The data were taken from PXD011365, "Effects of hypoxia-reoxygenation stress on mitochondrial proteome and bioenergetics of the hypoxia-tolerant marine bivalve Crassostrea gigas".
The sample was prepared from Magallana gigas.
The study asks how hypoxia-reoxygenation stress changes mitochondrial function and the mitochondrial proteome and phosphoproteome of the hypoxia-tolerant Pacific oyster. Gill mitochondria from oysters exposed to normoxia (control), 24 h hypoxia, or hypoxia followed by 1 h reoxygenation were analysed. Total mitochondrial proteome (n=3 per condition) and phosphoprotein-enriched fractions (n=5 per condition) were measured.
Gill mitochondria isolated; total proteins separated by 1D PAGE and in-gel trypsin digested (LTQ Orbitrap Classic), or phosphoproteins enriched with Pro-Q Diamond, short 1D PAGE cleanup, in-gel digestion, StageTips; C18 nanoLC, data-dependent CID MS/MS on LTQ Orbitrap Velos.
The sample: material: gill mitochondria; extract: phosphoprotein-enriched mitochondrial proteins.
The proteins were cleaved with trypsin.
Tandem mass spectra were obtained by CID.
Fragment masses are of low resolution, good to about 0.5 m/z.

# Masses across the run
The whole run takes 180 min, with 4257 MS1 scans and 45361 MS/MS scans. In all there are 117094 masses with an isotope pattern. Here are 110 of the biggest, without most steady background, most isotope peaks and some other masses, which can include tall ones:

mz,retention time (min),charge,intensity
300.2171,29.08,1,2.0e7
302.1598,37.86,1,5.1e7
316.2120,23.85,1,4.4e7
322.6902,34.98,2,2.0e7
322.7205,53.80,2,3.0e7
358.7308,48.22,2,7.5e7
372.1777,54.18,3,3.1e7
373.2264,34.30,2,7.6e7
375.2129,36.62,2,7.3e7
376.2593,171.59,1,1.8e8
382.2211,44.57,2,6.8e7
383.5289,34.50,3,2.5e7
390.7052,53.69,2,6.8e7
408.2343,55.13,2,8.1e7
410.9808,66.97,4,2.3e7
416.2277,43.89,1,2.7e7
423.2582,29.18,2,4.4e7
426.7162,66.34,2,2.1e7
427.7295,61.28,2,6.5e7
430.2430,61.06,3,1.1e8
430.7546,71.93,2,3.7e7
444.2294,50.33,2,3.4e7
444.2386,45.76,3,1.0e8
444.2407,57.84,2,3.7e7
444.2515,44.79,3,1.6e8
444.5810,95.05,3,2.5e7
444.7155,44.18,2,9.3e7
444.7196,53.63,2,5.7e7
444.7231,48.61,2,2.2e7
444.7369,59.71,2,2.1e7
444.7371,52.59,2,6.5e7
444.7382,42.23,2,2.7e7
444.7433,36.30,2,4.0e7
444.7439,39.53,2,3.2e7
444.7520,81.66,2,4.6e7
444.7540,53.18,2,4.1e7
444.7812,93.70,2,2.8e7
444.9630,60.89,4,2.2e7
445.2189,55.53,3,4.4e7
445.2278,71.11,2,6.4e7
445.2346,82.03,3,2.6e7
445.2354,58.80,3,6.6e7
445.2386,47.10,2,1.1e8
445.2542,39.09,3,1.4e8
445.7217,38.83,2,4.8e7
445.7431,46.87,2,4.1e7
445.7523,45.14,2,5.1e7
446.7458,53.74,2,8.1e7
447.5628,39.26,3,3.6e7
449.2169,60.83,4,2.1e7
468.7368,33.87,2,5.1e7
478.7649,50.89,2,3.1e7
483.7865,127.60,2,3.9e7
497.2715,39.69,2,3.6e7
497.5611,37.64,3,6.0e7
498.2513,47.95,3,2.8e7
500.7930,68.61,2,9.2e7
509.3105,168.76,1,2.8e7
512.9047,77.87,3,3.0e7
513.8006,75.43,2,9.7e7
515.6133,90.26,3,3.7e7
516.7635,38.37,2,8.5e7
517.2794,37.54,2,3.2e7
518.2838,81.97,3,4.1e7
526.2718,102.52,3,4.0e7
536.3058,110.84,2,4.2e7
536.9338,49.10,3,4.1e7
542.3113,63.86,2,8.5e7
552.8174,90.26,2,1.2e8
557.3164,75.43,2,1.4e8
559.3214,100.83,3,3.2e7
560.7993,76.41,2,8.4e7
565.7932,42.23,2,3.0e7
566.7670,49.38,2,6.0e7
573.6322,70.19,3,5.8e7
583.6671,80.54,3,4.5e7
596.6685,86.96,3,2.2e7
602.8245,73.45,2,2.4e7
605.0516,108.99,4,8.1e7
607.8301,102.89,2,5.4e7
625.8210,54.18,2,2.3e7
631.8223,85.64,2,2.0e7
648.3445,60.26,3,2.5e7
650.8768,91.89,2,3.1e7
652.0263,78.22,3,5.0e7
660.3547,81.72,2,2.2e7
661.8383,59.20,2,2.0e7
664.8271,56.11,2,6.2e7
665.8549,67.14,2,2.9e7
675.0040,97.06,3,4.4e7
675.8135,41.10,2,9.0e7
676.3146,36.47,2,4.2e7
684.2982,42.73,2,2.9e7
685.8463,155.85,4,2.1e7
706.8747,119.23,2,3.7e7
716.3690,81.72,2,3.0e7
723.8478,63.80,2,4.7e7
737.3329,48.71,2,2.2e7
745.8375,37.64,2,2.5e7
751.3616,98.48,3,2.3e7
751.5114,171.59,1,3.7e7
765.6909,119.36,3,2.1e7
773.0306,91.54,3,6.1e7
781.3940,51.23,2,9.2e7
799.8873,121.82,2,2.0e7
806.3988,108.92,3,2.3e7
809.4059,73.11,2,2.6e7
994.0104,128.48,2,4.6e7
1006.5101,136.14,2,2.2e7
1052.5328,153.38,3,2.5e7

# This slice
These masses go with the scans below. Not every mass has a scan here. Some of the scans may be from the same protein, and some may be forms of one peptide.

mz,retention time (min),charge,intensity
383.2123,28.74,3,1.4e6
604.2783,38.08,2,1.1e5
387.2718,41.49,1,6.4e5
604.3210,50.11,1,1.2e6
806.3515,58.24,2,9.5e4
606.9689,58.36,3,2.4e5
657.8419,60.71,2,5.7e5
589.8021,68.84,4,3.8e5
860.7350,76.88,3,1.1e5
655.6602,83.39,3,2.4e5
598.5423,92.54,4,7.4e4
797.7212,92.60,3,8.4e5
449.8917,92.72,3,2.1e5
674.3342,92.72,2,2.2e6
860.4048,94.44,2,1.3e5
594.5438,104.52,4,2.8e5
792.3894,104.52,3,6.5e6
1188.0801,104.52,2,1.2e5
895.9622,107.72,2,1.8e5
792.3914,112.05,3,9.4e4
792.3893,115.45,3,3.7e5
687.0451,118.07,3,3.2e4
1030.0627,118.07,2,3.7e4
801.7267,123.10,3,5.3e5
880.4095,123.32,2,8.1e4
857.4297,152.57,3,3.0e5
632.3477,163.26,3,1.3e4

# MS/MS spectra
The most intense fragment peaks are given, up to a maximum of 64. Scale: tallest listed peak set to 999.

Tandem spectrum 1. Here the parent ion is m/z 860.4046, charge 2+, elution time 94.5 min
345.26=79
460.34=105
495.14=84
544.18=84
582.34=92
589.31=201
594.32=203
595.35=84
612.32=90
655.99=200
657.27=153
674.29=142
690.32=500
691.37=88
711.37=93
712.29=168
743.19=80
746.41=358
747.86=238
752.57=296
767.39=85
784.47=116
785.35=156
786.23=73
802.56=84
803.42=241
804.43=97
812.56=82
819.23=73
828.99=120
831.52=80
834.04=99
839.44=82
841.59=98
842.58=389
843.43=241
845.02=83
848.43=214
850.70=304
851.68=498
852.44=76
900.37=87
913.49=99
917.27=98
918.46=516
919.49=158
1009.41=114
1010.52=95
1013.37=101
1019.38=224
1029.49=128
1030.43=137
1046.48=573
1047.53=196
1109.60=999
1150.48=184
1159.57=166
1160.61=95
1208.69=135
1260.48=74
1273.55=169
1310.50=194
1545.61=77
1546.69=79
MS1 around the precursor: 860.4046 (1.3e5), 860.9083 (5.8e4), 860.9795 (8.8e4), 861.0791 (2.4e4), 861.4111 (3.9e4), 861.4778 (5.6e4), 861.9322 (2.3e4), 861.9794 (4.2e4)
Leading candidate: SETENLQDLTEDAVR (secure)
Peak labels:
1046.48,y9
918.46,y8
690.32,y6
851.68,precursor-H2O(2+)
752.57,y13(2+)
803.42,y7
589.31,y5
1047.53,y9 13C
1273.55,y11
1159.57,y10
919.49,y8 13C
785.35,b7-NH3
657.27,b6-NH3
674.29,b6
1030.43,b9
1029.49,y9-NH3
460.34,y4
1013.37,b9-NH3
917.27,b8
804.43,y7 13C
1160.61,y10 13C
691.37,y6 13C
900.37,b8-NH3
544.18,b5-NH3
1546.69,b14 13C
345.26,y3
1545.61,b14
1260.48,b11
786.23,b7-NH3 13C

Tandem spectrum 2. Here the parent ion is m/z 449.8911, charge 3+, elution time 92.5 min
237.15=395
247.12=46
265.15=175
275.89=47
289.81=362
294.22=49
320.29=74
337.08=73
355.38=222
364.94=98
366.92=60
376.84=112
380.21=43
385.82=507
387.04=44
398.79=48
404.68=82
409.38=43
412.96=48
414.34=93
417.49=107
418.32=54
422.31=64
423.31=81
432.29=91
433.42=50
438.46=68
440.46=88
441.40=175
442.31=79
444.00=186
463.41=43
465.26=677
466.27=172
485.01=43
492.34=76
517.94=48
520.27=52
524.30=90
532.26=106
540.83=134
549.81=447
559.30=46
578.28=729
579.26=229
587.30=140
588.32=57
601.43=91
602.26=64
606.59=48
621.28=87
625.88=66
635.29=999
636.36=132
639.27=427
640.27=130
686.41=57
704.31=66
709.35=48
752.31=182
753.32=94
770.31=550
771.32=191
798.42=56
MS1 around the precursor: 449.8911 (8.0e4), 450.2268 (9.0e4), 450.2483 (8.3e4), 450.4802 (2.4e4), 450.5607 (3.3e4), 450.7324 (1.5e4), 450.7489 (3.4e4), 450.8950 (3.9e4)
Leading candidate: HVDILMDTFEK (secure)
Peak labels:
578.28,b5
465.26,b4
770.31,y6
385.82,y6(2+)
639.27,y5
237.15,b2
289.81,b5(2+)
579.26,b5 13C
355.38,b6(2+)
771.32,y6 13C
444.00,precursor-H2O(3+)
752.31,y6-H2O
466.27,b4 13C
640.27,y5 13C
376.84,y6-H2O(2+)
753.32,y6-H2O 13C
601.43,b10(2+)
524.30,y4
621.28,y5-H2O
423.31,y3
320.29,y5(2+)
709.35,b6

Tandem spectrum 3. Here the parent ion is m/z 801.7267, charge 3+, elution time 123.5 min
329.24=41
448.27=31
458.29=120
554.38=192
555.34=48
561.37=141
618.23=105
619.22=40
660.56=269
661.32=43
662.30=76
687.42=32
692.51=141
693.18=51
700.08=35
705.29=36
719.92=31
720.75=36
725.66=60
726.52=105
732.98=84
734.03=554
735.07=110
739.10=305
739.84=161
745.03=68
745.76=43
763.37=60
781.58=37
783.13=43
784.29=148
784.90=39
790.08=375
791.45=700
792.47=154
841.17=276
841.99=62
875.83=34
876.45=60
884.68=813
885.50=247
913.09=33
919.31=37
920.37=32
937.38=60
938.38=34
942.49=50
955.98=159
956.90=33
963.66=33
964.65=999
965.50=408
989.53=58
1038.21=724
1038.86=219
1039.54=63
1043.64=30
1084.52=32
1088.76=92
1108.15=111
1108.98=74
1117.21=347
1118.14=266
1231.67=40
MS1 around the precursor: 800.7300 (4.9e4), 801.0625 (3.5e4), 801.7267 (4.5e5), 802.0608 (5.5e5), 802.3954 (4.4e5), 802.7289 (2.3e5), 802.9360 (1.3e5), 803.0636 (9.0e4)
Leading candidate: GLGTFC(cam)SVDFPDGAFRDTVITK (secure)
Peak labels:
964.65,y17(2+)
884.68,y16(2+)
1038.21,y18(2+)
791.45,y14(2+)
734.03,y13(2+)
1117.21,y20(2+)
841.17,y15(2+)
660.56,y12(2+)
554.38,y10(2+)
692.51,y18(3+)
561.37,y5
458.29,b5-H2O
1108.15,y20-H2O(2+)
618.23,b6-H2O
1088.76,y19(2+)
937.38,b9
329.24,b4
619.22,b6-H2O 13C
919.31,b9-H2O
705.29,b7-H2O
938.38,b9 13C
1084.52,b10

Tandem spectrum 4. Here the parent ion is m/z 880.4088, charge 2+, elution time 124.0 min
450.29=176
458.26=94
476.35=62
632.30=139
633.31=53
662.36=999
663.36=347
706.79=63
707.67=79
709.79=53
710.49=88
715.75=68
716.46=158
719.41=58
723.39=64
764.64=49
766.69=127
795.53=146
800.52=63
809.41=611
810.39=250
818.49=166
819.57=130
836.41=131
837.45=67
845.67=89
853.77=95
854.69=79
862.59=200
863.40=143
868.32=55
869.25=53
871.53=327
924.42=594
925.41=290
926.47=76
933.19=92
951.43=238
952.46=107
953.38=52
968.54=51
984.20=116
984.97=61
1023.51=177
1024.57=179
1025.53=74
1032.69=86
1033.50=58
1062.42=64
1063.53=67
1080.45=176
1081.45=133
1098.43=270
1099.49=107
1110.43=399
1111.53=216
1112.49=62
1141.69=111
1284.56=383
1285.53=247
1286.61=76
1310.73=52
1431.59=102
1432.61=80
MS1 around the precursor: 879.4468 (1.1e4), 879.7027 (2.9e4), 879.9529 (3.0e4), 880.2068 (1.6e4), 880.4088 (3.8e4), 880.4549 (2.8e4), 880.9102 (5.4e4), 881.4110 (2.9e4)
Leading candidate: GLGTFC(pam)SVDFPDGAFR (probable)
Peak labels:
662.36,y6
809.41,y7
924.42,y8
1110.43,y10
1284.56,y11
663.36,y6 13C
871.53,precursor-H2O(2+)
925.41,y8 13C
1098.43,b10
810.39,y7 13C
1285.53,y11 13C
951.43,b9
1111.53,y10 13C
1023.51,y9
1080.45,b10-H2O
450.29,y4
818.49,b8-H2O
716.46,y12(2+)
795.53,y14(2+)
632.30,b6-H2O
1081.45,b10-H2O 13C
836.41,b8
952.46,b9 13C
1099.49,b10 13C
1431.59,y12
458.26,b5-H2O
1432.61,y12 13C
837.45,b8 13C
476.35,b5
719.41,b7-H2O
1310.73,b12

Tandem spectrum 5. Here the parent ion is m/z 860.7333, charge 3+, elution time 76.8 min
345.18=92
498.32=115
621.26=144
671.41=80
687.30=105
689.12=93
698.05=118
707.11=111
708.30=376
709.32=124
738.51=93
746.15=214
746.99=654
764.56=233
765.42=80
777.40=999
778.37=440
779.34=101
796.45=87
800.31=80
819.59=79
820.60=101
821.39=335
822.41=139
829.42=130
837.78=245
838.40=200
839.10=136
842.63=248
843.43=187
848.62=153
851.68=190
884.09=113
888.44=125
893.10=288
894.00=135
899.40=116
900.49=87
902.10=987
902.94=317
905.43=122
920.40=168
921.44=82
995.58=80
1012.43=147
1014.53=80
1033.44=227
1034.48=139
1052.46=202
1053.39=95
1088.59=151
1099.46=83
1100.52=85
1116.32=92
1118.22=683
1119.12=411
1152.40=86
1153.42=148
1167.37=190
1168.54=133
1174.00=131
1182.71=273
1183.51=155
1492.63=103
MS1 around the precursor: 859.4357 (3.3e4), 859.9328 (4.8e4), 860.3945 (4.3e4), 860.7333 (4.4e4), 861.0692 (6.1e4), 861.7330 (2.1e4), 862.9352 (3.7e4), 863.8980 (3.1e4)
Leading candidate: SQEPEERPVTSTADFQPAGFEEK via the M+1 peak (probable)
Peak labels:
777.40,y7
902.10,b16(2+)
1118.22,y20(2+)
778.37,y7 13C
893.10,b16-H2O(2+)
1182.71,y21(2+)
837.78,b15(2+)
764.56,y14(2+) or b14(2+)
1052.46,y9 or b9
1167.37,y10
1153.42,b10
1168.54,y10 13C
888.44,y8-NH3
905.43,y8
707.11,b13(2+)
345.18,b3
1152.40,b21(2+)
671.41,b12(2+)
1014.53,b19(2+)

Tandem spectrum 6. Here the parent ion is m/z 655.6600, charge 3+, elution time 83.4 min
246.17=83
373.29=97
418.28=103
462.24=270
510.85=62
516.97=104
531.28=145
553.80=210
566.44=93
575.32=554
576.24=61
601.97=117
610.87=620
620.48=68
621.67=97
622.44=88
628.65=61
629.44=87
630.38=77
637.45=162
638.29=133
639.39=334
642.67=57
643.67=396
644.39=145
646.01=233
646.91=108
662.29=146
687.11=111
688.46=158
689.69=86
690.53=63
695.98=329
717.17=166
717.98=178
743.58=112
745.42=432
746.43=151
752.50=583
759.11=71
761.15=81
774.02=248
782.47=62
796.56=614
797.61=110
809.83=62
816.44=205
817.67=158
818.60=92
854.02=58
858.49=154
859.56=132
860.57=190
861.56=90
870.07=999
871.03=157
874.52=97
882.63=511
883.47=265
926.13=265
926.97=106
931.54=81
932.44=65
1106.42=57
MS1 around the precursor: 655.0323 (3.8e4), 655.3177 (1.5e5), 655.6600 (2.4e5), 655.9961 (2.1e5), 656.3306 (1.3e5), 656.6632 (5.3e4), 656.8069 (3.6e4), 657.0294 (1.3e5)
Leading candidate: QHIGESPAEAEAGLLDTAR (probable)
Peak labels:
610.87,b12(2+)
752.50,b15(2+)
575.32,y5
745.42,y7
639.39,b13(2+)
695.98,b14(2+)
462.24,y4
816.44,y8
860.57,b17(2+)
688.46,y6
746.43,y7 13C
601.97,b12-H2O(2+)
743.58,b15-H2O(2+)
418.28,b4-H2O
373.29,y7(2+)
566.44,b11-H2O(2+)
246.17,y2
809.83,b16(2+)
510.85,b10(2+)
576.24,y5 13C

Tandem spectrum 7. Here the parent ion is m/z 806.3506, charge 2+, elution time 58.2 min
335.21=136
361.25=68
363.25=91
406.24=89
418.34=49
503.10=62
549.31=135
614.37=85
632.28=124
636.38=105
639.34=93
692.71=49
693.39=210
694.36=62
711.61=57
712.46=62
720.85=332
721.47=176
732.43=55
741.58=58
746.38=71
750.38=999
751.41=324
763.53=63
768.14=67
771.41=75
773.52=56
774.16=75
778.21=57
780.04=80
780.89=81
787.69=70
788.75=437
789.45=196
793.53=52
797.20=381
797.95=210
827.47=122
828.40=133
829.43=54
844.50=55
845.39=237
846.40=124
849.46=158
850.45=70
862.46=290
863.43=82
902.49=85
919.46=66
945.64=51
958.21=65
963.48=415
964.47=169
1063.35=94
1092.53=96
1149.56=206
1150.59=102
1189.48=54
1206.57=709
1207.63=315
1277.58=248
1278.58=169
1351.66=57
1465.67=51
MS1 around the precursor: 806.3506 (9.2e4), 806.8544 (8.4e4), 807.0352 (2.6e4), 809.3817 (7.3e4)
Leading candidate: GNYAGGENVGGSWTDK (probable)
Peak labels:
750.38,y7
1206.57,y12
963.48,y9
797.20,precursor-H2O(2+)
720.85,y14(2+)
751.41,y7 13C
1207.63,y12 13C
862.46,b9
1277.58,y13
845.39,b9-NH3
693.39,y6
1149.56,y11
1278.58,y13 13C
964.47,y9 13C
849.46,y8
335.21,b3
549.31,y4
846.40,b9-NH3 13C
632.28,b7-NH3
636.38,y5
1150.59,y11 13C
1092.53,y10
1063.35,b12
639.34,y13(2+)
363.25,y3
406.24,b4
902.49,b10-NH3
863.43,b9 13C
746.38,b8-NH3
850.45,y8 13C
919.46,b10
763.53,b8
503.10,b6-NH3
694.36,y6 13C
732.43,y7-H2O
844.50,b9-H2O
1189.48,y12-NH3
1465.67,b15

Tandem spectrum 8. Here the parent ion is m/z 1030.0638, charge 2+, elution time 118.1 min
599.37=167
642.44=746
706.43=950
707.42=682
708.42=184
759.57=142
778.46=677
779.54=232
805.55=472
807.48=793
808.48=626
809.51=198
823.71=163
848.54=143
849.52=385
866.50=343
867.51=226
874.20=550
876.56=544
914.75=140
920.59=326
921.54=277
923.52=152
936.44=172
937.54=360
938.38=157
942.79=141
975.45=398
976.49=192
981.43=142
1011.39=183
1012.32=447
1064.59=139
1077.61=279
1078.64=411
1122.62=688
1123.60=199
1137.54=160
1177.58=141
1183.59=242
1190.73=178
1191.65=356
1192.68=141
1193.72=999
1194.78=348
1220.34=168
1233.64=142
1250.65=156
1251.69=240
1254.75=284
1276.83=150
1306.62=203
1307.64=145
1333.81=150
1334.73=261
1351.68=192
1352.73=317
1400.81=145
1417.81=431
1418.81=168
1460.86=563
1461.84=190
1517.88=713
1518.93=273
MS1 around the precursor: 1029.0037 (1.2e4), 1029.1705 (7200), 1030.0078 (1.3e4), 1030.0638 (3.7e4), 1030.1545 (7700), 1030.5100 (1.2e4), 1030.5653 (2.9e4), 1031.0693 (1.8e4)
Leading candidate: NVVTQGPGLAFVAYPEAVVK (secure)
Peak labels:
1193.72,y11
642.44,y6
1517.88,y15
1122.62,y10
1460.86,y14
874.20,y17(2+)
876.56,y8
805.55,y7
1417.81,b14
975.45,y9
849.52,b9-NH3
937.54,b10
1194.78,y11 13C
866.50,b9
1254.75,b13
1518.93,y15 13C
1183.59,b12
867.51,b9 13C
1123.60,y10 13C
976.49,y9 13C
1461.84,y14 13C
1418.81,b14 13C
599.37,b6
823.71,y16(2+)
938.38,b10 13C
923.52,y18(2+)
1400.81,b14-NH3
848.54,b9-H2O
759.57,y15(2+)

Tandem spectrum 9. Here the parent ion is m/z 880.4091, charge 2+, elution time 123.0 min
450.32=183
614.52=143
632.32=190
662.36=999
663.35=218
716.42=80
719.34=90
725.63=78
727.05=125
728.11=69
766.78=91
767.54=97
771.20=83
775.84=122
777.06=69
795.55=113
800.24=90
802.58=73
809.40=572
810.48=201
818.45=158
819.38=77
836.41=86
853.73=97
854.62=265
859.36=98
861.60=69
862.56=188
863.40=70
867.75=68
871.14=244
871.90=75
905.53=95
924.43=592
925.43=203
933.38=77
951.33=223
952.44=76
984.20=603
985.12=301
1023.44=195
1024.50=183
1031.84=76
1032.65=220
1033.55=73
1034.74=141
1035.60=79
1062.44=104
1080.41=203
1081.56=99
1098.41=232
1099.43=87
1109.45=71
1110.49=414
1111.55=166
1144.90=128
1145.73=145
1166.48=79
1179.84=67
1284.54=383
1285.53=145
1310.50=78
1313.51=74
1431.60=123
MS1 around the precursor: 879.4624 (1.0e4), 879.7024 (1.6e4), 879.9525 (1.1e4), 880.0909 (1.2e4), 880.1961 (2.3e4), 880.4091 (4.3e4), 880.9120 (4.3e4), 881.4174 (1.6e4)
The same precursor as scan 4. Recurring here: that scan's y7, y8, y9, y10, y11, y12, y12(2+) and y14(2+).
Leading candidate: GLGTFC(pam)SVDFPDGAFR (probable)
Peak labels:
662.36,y6
924.43,y8
809.40,y7
1110.49,y10
1284.54,y11
1098.41,b10
951.33,b9
663.35,y6 13C
1080.41,b10-H2O
925.43,y8 13C
810.48,y7 13C
1023.44,y9
632.32,b6-H2O
450.32,y4
1111.55,y10 13C
818.45,b8-H2O
1285.53,y11 13C
1431.60,y12
795.55,y14(2+)
1081.56,b10-H2O 13C
766.78,y13(2+)
719.34,b7-H2O
1099.43,b10 13C
836.41,b8
716.42,y12(2+)
1310.50,b12
933.38,b9-H2O
952.44,b9 13C

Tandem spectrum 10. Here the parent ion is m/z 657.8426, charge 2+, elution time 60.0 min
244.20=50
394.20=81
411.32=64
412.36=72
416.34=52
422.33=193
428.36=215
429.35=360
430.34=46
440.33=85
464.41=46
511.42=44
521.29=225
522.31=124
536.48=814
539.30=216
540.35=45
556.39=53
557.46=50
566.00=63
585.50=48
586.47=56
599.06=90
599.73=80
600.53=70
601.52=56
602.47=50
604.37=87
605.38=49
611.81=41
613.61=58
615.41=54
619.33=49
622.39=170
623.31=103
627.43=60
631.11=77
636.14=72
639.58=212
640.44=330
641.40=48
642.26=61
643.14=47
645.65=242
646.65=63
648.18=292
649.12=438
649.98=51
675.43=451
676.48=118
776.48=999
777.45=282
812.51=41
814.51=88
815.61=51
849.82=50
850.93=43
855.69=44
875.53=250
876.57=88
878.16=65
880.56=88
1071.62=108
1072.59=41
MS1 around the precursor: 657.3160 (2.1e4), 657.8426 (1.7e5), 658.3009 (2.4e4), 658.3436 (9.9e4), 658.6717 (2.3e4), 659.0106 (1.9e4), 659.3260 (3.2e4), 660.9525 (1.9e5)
Leading candidate: ENPVVTPQFQR (probable)
Peak labels:
776.48,y6
536.48,y9(2+)
675.43,y5
649.12,precursor-H2O(2+)
429.35,y7-H2O(2+)
640.44,b6
777.45,y6 13C
875.53,y7
521.29,b5-H2O
539.30,b5
422.33,b4-H2O
622.39,b6-H2O
676.48,y5 13C
1071.62,y9
876.57,y7 13C
440.33,b4
412.36,a4
244.20,b2
641.40,b6 13C
540.35,b5 13C
1072.59,y9 13C

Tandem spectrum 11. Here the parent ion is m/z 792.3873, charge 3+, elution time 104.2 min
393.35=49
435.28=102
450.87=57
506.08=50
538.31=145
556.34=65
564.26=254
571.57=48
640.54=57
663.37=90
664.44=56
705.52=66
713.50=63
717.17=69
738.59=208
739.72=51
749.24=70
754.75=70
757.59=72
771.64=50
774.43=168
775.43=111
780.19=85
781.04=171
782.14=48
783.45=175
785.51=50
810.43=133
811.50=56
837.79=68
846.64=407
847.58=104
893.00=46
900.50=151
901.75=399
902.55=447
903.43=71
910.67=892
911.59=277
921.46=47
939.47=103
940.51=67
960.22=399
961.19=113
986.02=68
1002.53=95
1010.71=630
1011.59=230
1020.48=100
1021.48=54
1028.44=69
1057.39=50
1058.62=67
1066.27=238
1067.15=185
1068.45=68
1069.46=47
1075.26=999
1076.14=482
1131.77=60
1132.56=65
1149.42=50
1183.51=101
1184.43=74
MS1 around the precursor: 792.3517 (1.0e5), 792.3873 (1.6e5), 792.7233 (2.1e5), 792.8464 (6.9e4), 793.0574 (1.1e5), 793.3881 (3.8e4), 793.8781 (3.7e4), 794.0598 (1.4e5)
Leading candidate: LLETVQDTGNYLQN(deam)GLHEMAK (probable)
Peak labels:
1075.26,y19(2+)
910.67,y16(2+)
1010.71,y18(2+)
846.64,y15(2+)
960.22,y17(2+)
738.59,y13(2+) or b13(2+)
900.50,y8 or b8
538.31,b5-H2O
939.47,b9-H2O
1028.44,y9
556.34,b5
1131.77,y20(2+)
785.51,y7
393.35,y7(2+)
571.57,y10(2+)

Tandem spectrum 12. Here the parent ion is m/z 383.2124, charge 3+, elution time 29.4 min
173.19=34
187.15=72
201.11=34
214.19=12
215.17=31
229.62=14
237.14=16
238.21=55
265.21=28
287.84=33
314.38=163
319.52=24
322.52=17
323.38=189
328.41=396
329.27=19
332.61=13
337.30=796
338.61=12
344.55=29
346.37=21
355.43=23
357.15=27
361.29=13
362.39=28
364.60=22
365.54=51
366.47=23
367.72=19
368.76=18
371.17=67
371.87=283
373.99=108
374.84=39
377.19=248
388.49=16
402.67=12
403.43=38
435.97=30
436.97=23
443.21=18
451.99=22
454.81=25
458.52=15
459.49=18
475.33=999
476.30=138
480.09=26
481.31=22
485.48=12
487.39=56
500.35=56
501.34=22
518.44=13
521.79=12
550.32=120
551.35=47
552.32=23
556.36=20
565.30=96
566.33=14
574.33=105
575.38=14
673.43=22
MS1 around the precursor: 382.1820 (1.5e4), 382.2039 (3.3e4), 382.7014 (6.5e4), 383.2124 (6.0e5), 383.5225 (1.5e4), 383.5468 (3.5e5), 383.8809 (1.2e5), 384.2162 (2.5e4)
Leading candidate: KFPNSVSNVR (probable)
Peak labels:
475.33,y4
337.30,b6(2+)
328.41,b6-H2O(2+)
371.87,b7-H2O(2+)
377.19,precursor-H2O(3+)
476.30,y4 13C
574.33,y5 or b5
673.43,b6

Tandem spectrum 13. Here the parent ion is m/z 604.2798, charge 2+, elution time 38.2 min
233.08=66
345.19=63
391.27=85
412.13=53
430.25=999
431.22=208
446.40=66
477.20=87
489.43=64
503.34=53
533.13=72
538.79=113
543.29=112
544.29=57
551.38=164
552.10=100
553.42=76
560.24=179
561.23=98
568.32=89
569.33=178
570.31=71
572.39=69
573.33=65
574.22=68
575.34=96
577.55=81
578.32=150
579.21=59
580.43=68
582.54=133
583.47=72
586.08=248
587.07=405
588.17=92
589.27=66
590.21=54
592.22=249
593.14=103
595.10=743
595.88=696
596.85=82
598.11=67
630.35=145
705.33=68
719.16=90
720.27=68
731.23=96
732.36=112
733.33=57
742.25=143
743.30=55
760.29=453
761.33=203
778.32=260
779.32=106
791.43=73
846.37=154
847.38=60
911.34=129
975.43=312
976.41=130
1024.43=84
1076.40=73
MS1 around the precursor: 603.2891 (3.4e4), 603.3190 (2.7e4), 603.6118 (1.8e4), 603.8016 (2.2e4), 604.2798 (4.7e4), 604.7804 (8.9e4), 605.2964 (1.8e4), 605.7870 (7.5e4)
Leading candidate: MTEDTSIPEGK (secure)
Peak labels:
430.25,y4
595.10,precursor-H2O(2+)
760.29,b7-H2O
975.43,y9
778.32,b7
431.22,y4 13C
761.33,b7-H2O 13C
560.24,b5-H2O
846.37,y8
578.32,b5
630.35,y6
976.41,y9 13C
538.79,y10(2+)
543.29,y5
779.32,b7 13C
477.20,b4
1076.40,y10
233.08,b2
579.21,b5 13C
412.13,y4-H2O

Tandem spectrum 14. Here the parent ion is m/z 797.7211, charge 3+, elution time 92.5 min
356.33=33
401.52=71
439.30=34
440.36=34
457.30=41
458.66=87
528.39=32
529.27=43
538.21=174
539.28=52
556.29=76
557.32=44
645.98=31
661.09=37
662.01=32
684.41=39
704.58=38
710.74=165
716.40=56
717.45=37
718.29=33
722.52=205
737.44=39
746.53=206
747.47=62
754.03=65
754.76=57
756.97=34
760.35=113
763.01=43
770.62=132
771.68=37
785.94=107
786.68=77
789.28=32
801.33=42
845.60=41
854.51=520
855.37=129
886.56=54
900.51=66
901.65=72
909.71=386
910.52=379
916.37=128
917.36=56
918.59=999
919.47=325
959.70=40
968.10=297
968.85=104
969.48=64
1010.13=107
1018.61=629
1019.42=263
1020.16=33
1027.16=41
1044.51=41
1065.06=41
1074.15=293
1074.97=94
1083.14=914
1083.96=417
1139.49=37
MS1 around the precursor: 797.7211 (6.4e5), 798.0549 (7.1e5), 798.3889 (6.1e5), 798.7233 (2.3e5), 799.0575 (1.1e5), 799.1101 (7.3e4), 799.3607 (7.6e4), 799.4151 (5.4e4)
Relative to scan 11, this peptide measures about 16.00 Da heavier. The peaks in common include scan 11's b5. Shifted by that mass, divided by the ion's charge: scan 11's y7 to 801.33, y9 to 1044.51, y15(2+) to 854.51, y16(2+) to 918.59, y17(2+) to 968.10.
Leading candidate: LLETVQDTGNYLQN(deam)GLHEM(ox)AK (probable)
Peak labels:
918.59,y16(2+)
1083.14,y19(2+)
1018.61,y18(2+)
854.51,y15(2+)
968.10,y17(2+)
1074.15,y19-H2O(2+)
746.53,y13(2+)
722.52,y19(3+)
538.21,b5-H2O
916.37,y8
760.35,y20(3+)
458.66,y8(2+)
556.29,b5
900.51,b8
917.36,y8 13C
539.28,b5-H2O 13C
801.33,y7
457.30,b4
1044.51,y9
684.41,b6
439.30,b4-H2O
356.33,b3

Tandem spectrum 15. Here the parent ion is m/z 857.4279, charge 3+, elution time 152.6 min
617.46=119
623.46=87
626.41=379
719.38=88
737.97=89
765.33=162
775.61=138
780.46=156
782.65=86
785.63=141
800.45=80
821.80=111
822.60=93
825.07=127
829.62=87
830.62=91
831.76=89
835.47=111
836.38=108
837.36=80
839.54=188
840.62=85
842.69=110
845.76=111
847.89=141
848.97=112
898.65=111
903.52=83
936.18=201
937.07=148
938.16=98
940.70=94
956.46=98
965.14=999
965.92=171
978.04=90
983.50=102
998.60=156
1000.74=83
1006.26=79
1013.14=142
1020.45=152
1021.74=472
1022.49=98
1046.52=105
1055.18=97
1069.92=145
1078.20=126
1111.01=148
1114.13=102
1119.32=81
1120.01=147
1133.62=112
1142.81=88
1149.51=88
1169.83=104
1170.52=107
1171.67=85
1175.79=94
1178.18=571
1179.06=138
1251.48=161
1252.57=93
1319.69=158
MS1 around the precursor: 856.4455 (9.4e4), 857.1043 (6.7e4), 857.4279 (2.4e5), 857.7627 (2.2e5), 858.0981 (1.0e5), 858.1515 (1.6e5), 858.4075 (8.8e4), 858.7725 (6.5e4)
Leading candidate: NLIHDINTVIGEPATFDC(cam)QVTGR (secure)
Peak labels:
626.41,y11(2+)
1251.48,y11
1319.69,b12
1020.45,b9
1069.92,b19(2+)
1133.62,b10
835.47,y7
1252.57,y11 13C
719.38,y13(2+)
1006.26,b18(2+)

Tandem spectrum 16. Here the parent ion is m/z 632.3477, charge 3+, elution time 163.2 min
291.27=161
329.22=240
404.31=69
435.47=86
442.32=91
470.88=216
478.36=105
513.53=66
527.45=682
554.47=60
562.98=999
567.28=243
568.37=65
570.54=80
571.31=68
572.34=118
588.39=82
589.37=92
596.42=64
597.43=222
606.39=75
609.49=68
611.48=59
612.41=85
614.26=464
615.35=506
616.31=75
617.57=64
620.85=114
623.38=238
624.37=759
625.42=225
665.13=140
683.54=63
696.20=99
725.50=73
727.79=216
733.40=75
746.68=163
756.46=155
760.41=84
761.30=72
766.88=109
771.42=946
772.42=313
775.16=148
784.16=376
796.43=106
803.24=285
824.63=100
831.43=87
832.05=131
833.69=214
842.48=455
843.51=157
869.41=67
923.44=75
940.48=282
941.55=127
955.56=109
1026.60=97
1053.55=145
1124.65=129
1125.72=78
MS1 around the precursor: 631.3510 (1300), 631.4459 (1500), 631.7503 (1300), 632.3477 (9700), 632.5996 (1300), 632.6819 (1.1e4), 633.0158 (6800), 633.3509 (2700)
Leading candidate: NDVLSNILAIAFGYIGSK (secure)
Peak labels:
562.98,b11(2+)
771.42,y7
624.37,y6
527.45,b10(2+)
615.35,a6
842.48,y8
784.16,y15(2+)
772.42,y7 13C
803.24,b15(2+)
940.48,b9
567.28,y5
329.22,b3
625.42,y6 13C
470.88,b9(2+)
833.69,y16(2+)
746.68,b14(2+)
291.27,y3
843.51,y8 13C
756.46,b7
775.16,y15-H2O(2+)
1053.55,b10
665.13,b13(2+)
1124.65,b11
941.55,b9 13C
955.56,y9
478.36,y9(2+)
1026.60,y10
442.32,b4
831.43,b16(2+)
570.54,y11(2+)
1125.72,b11 13C
606.39,y6-H2O
923.44,b9-NH3
404.31,y4
869.41,b8
568.37,y5 13C

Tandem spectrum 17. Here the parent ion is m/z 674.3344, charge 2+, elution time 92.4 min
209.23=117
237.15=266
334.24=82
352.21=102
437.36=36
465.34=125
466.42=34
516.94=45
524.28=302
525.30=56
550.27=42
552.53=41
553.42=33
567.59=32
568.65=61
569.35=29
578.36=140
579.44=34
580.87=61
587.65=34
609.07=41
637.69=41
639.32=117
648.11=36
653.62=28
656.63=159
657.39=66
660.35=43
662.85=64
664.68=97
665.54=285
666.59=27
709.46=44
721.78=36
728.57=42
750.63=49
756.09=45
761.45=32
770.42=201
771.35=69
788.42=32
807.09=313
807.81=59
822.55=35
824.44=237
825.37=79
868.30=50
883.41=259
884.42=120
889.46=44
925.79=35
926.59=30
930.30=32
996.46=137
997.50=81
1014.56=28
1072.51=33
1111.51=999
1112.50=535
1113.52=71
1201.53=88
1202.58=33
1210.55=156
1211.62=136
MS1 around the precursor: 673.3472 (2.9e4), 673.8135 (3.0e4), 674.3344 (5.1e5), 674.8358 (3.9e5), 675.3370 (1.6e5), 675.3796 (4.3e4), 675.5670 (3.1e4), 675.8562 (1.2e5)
The same neutral mass as scan 2, in a different charge state and at about the same time. Recurring here: that scan's b2, b4, b5, b6, y4, y5 and y6.
Leading candidate: HVDILMDTFEK (secure)
Peak labels:
1111.51,y9
1112.50,y9 13C
524.28,y4
665.54,precursor-H2O(2+)
237.15,b2
883.41,y7
824.44,b7
770.42,y6
1210.55,y10
578.36,b5
996.46,y8
1211.62,y10 13C
465.34,b4
884.42,y7 13C
209.23,a2
639.32,y5
352.21,b3
1201.53,b10
334.24,b3-H2O
997.50,y8 13C
825.37,b7 13C
771.35,y6 13C
525.30,y4 13C
709.46,b6
437.36,a4
579.44,b5 13C
466.42,b4 13C
1202.58,b10 13C
1072.51,b9

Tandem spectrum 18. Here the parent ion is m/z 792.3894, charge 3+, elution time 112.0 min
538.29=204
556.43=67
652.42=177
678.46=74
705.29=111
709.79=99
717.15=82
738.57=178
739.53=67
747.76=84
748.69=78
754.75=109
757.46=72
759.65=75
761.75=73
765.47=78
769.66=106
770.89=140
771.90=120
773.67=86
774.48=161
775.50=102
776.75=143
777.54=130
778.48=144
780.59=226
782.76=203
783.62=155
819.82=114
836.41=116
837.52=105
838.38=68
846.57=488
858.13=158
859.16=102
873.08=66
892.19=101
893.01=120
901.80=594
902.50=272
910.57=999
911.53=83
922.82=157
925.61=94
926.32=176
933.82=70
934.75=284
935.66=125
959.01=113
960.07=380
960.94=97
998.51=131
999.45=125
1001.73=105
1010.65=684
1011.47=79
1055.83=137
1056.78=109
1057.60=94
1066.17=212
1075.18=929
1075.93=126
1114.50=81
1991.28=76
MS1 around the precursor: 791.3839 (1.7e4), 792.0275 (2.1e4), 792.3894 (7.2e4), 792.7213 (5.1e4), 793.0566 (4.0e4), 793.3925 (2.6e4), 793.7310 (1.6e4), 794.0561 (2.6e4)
The same precursor as scan 11, but 8 min later. The peaks in common include scan 11's b5, y15(2+), y16(2+), y17(2+), y18(2+) and y19(2+).
Leading candidate: LLETVQDTGNYLQN(deam)GLHEMAK (favoured); or LLETVQDTGN(deam)YLQNGLHEMAK (outside chance); or LLETVQDTGNYLQ(deam)NGLHEMAK (outside chance)
The fragments leave the site open.
Peak labels for the first candidate:
910.57,y16(2+)
1075.18,y19(2+)
1010.65,y18(2+)
901.80,y16-H2O(2+) or y16-NH3(2+)
846.57,y15(2+)
960.07,y17(2+)
1066.17,y19-H2O(2+)
538.29,b5-H2O
738.57,y13(2+) or b13(2+)
754.75,y20(3+)
709.79,y12(2+)
717.15,y19(3+)
556.43,b5

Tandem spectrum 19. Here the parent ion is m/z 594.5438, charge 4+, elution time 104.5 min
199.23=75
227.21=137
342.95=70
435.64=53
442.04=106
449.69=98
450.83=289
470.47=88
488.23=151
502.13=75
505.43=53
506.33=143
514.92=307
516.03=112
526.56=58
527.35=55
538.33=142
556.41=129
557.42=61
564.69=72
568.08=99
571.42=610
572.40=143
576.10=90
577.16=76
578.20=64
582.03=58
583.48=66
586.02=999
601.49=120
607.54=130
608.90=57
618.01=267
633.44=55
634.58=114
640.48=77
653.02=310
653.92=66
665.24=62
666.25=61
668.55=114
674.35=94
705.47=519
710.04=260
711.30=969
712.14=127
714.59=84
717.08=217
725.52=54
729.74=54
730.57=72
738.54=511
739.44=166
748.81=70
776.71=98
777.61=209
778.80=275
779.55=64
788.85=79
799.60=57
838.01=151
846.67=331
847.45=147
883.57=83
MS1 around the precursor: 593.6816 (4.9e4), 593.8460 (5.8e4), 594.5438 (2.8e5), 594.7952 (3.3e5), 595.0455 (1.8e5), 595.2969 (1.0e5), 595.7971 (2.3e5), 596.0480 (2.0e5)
Same neutral mass as scan 11, in a different charge state and at about the same time. The peaks in common include scan 11's b5, y10(2+) and y15(2+).
Leading candidate: LLETVQDTGNYLQN(deam)GLHEMAK (favoured)
Peak labels:
571.42,y10(2+)
738.54,y13(2+) or b13(2+)
846.67,y15(2+)
653.02,y11(2+)
514.92,y9(2+)
450.83,y8(2+) or b8(2+)
618.01,b11(2+)
710.04,y12(2+)
538.33,b5-H2O
227.21,b2
607.54,y16(3+)
556.41,b5
674.35,b12(2+) or y18(3+)
788.85,y14(2+)
199.23,a2
557.42,b5 13C
799.60,b7
608.90,b11-H2O(2+)

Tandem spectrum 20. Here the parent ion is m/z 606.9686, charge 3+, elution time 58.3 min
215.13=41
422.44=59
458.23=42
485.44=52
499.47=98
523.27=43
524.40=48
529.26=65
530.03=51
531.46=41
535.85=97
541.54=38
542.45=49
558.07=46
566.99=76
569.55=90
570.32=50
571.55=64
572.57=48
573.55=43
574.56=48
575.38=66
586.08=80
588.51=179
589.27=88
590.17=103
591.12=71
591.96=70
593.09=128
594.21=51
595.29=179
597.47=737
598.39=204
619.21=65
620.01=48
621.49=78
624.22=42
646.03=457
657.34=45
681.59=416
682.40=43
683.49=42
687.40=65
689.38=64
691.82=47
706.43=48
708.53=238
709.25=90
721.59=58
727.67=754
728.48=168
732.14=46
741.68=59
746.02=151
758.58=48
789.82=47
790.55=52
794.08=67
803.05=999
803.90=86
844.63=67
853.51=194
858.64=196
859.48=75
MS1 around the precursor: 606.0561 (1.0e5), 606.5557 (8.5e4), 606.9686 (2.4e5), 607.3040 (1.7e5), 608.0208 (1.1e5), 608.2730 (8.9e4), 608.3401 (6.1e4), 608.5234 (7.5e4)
Leading candidate: LTNEAGTAESSAYLHVR (secure)
Peak labels:
803.05,y15(2+)
646.03,y12(2+)
681.59,y13(2+)
853.51,y16(2+)
746.02,y14(2+)
535.85,y15(3+)
569.55,y16(3+)
529.26,b5
524.40,y4
458.23,b4
215.13,b2

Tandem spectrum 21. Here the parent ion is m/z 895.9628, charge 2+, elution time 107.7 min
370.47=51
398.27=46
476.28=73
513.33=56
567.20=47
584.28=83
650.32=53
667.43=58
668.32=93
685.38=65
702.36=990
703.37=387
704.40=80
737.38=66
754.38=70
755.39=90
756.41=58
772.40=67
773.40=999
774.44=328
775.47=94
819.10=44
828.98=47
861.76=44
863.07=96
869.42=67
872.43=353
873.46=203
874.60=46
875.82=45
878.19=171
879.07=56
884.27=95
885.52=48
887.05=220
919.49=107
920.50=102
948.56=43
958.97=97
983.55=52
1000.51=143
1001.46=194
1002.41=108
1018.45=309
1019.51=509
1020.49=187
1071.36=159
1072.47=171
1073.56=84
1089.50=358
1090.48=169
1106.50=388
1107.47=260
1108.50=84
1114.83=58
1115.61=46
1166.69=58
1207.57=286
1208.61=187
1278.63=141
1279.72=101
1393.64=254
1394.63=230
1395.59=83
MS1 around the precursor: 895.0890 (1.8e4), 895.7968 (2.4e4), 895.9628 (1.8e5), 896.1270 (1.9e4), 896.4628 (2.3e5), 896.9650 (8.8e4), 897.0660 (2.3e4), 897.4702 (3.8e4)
Leading candidate: LGNIDATSFVAPETLDK (secure)
Peak labels:
773.40,y7
702.36,y6
1019.51,y9
1106.50,y10
703.37,y6 13C
1089.50,b11
872.43,y8
774.44,y7 13C
1018.45,b10
1207.57,y11
1107.47,y10 13C
1393.64,y13
1394.63,y13 13C
887.05,precursor-H2O(2+)
873.46,y8 13C
1001.46,b10-NH3 or y9-H2O
1208.61,y11 13C
1020.49,y9 13C
1072.47,b11-NH3
1090.48,b11 13C
1000.51,b10-H2O
1278.63,y12
919.49,b9
1279.72,y12 13C
668.32,b7-NH3
755.39,y7-H2O or b8-NH3
1073.56,b11-NH3 13C
584.28,b6
476.28,y4
754.38,b8-H2O
772.40,b8
667.43,b7-H2O
513.33,b5
567.20,b6-NH3
398.27,b4

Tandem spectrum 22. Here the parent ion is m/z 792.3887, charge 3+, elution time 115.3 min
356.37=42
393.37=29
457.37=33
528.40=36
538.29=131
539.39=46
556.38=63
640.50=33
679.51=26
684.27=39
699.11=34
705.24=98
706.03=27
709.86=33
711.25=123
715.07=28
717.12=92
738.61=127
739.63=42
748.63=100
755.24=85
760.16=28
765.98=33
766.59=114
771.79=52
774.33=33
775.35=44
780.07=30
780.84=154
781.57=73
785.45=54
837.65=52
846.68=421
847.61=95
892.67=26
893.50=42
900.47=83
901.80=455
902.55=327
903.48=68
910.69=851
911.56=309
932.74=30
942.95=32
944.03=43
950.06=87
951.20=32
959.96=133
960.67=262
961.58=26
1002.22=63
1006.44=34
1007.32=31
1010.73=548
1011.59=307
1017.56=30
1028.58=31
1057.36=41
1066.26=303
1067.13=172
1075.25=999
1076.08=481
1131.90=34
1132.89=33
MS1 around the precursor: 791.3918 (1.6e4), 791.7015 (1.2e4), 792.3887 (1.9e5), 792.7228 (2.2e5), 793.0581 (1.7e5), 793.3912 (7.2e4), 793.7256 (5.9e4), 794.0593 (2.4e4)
The same precursor as scan 11, but 11 min later. Shared peaks include scan 11's b5, y7, y9, y15(2+), y16(2+), y17(2+), y18(2+) and y19(2+).
Leading candidate: LLETVQDTGNYLQN(deam)GLHEMAK (probable)
Peak labels:
1075.25,y19(2+)
910.69,y16(2+)
1010.73,y18(2+)
846.68,y15(2+)
959.96,y17(2+)
538.29,b5-H2O
738.61,b13(2+) or y13(2+)
711.25,y6-NH3 or y19-H2O(3+)
717.12,y19(3+)
900.47,y8 or b8
556.38,b5
785.45,y7
539.39,b5-H2O 13C
684.27,b6
457.37,b4
709.86,y12(2+)
1028.58,y9

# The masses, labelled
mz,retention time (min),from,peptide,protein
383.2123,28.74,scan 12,KFPNSVSNVR,(S)-3-amino-2-methylpropionate transaminase (K1QXS3)
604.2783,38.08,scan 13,MTEDTSIPEGK,Titin (K1R2G8)
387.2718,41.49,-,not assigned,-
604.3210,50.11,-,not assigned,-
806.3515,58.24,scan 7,GNYAGGENVGGSWTDK,Arpin (K1Q425)
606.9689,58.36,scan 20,LTNEAGTAESSAYLHVR,Titin (K1R2G8)
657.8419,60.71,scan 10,ENPVVTPQFQR,FERM domain-containing protein (A0A8W8IGR8)
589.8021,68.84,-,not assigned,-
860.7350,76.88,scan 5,SQEPEERPVTSTADFQPAGFEEK via the M+1 peak,Titin (K1R2G8)
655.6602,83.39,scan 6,QHIGESPAEAEAGLLDTAR,FERM domain-containing protein (A0A8W8IGR8)
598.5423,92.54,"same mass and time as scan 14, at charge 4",LLETVQDTGNYLQN(deam)GLHEM(ox)AK,(S)-3-amino-2-methylpropionate transaminase (K1QXS3)
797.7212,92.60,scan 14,LLETVQDTGNYLQN(deam)GLHEM(ox)AK,(S)-3-amino-2-methylpropionate transaminase (K1QXS3)
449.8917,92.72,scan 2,HVDILMDTFEK,(S)-3-amino-2-methylpropionate transaminase (K1QXS3)
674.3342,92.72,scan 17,HVDILMDTFEK,(S)-3-amino-2-methylpropionate transaminase (K1QXS3)
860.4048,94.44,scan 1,SETENLQDLTEDAVR,Titin (K1R2G8)
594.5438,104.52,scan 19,LLETVQDTGNYLQN(deam)GLHEMAK (uncertain),"(S)-3-amino-2-methylpropionate transaminase (K1QXS3), if the peptide is right"
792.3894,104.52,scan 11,LLETVQDTGNYLQN(deam)GLHEMAK,(S)-3-amino-2-methylpropionate transaminase (K1QXS3)
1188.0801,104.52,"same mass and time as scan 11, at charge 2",LLETVQDTGNYLQN(deam)GLHEMAK,(S)-3-amino-2-methylpropionate transaminase (K1QXS3)
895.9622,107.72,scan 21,LGNIDATSFVAPETLDK,Titin (K1R2G8)
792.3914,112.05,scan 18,LLETVQDTGNYLQN(deam)GLHEMAK (site uncertain),(S)-3-amino-2-methylpropionate transaminase (K1QXS3)
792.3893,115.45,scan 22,LLETVQDTGNYLQN(deam)GLHEMAK,(S)-3-amino-2-methylpropionate transaminase (K1QXS3)
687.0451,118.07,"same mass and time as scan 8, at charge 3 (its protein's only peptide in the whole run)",NVVTQGPGLAFVAYPEAVVK,Transporter (K1PKZ3) (rests on one peptide)
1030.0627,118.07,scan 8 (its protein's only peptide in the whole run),NVVTQGPGLAFVAYPEAVVK,Transporter (K1PKZ3) (rests on one peptide)
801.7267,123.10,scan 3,GLGTFC(cam)SVDFPDGAFRDTVITK,(S)-3-amino-2-methylpropionate transaminase (K1QXS3)
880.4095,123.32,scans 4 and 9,GLGTFC(pam)SVDFPDGAFR,(S)-3-amino-2-methylpropionate transaminase (K1QXS3)
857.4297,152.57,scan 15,NLIHDINTVIGEPATFDC(cam)QVTGR,Titin (K1R2G8)
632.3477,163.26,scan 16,NDVLSNILAIAFGYIGSK,Putative metal tolerance protein C3 (K1QWV5)

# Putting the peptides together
- Scans 1, 5, 13, 15, 20 and 21: 6 peptides of Titin (CGI_10016808, K1R2G8, Magallana gigas). These scans cover residues 1677-1691, 2342-2358, 2467-2477, 3593-3615, 3748-3764 and 5670-5692 of its 10855 residues.
- Scans 2, 3, 4, 9, 11, 12, 14, 17, 18 and 22: 5 peptides of (S)-3-amino-2-methylpropionate transaminase (CGI_10025808, K1QXS3, Magallana gigas). These scans cover residues 346-398 and 426-436 of its 443 residues. Scan 19 may belong here too.
- Scans 6 and 10: 2 peptides of FERM domain-containing protein (A0A8W8IGR8, Magallana gigas). These scans cover residues 196-214 and 353-363 of its 1335 residues.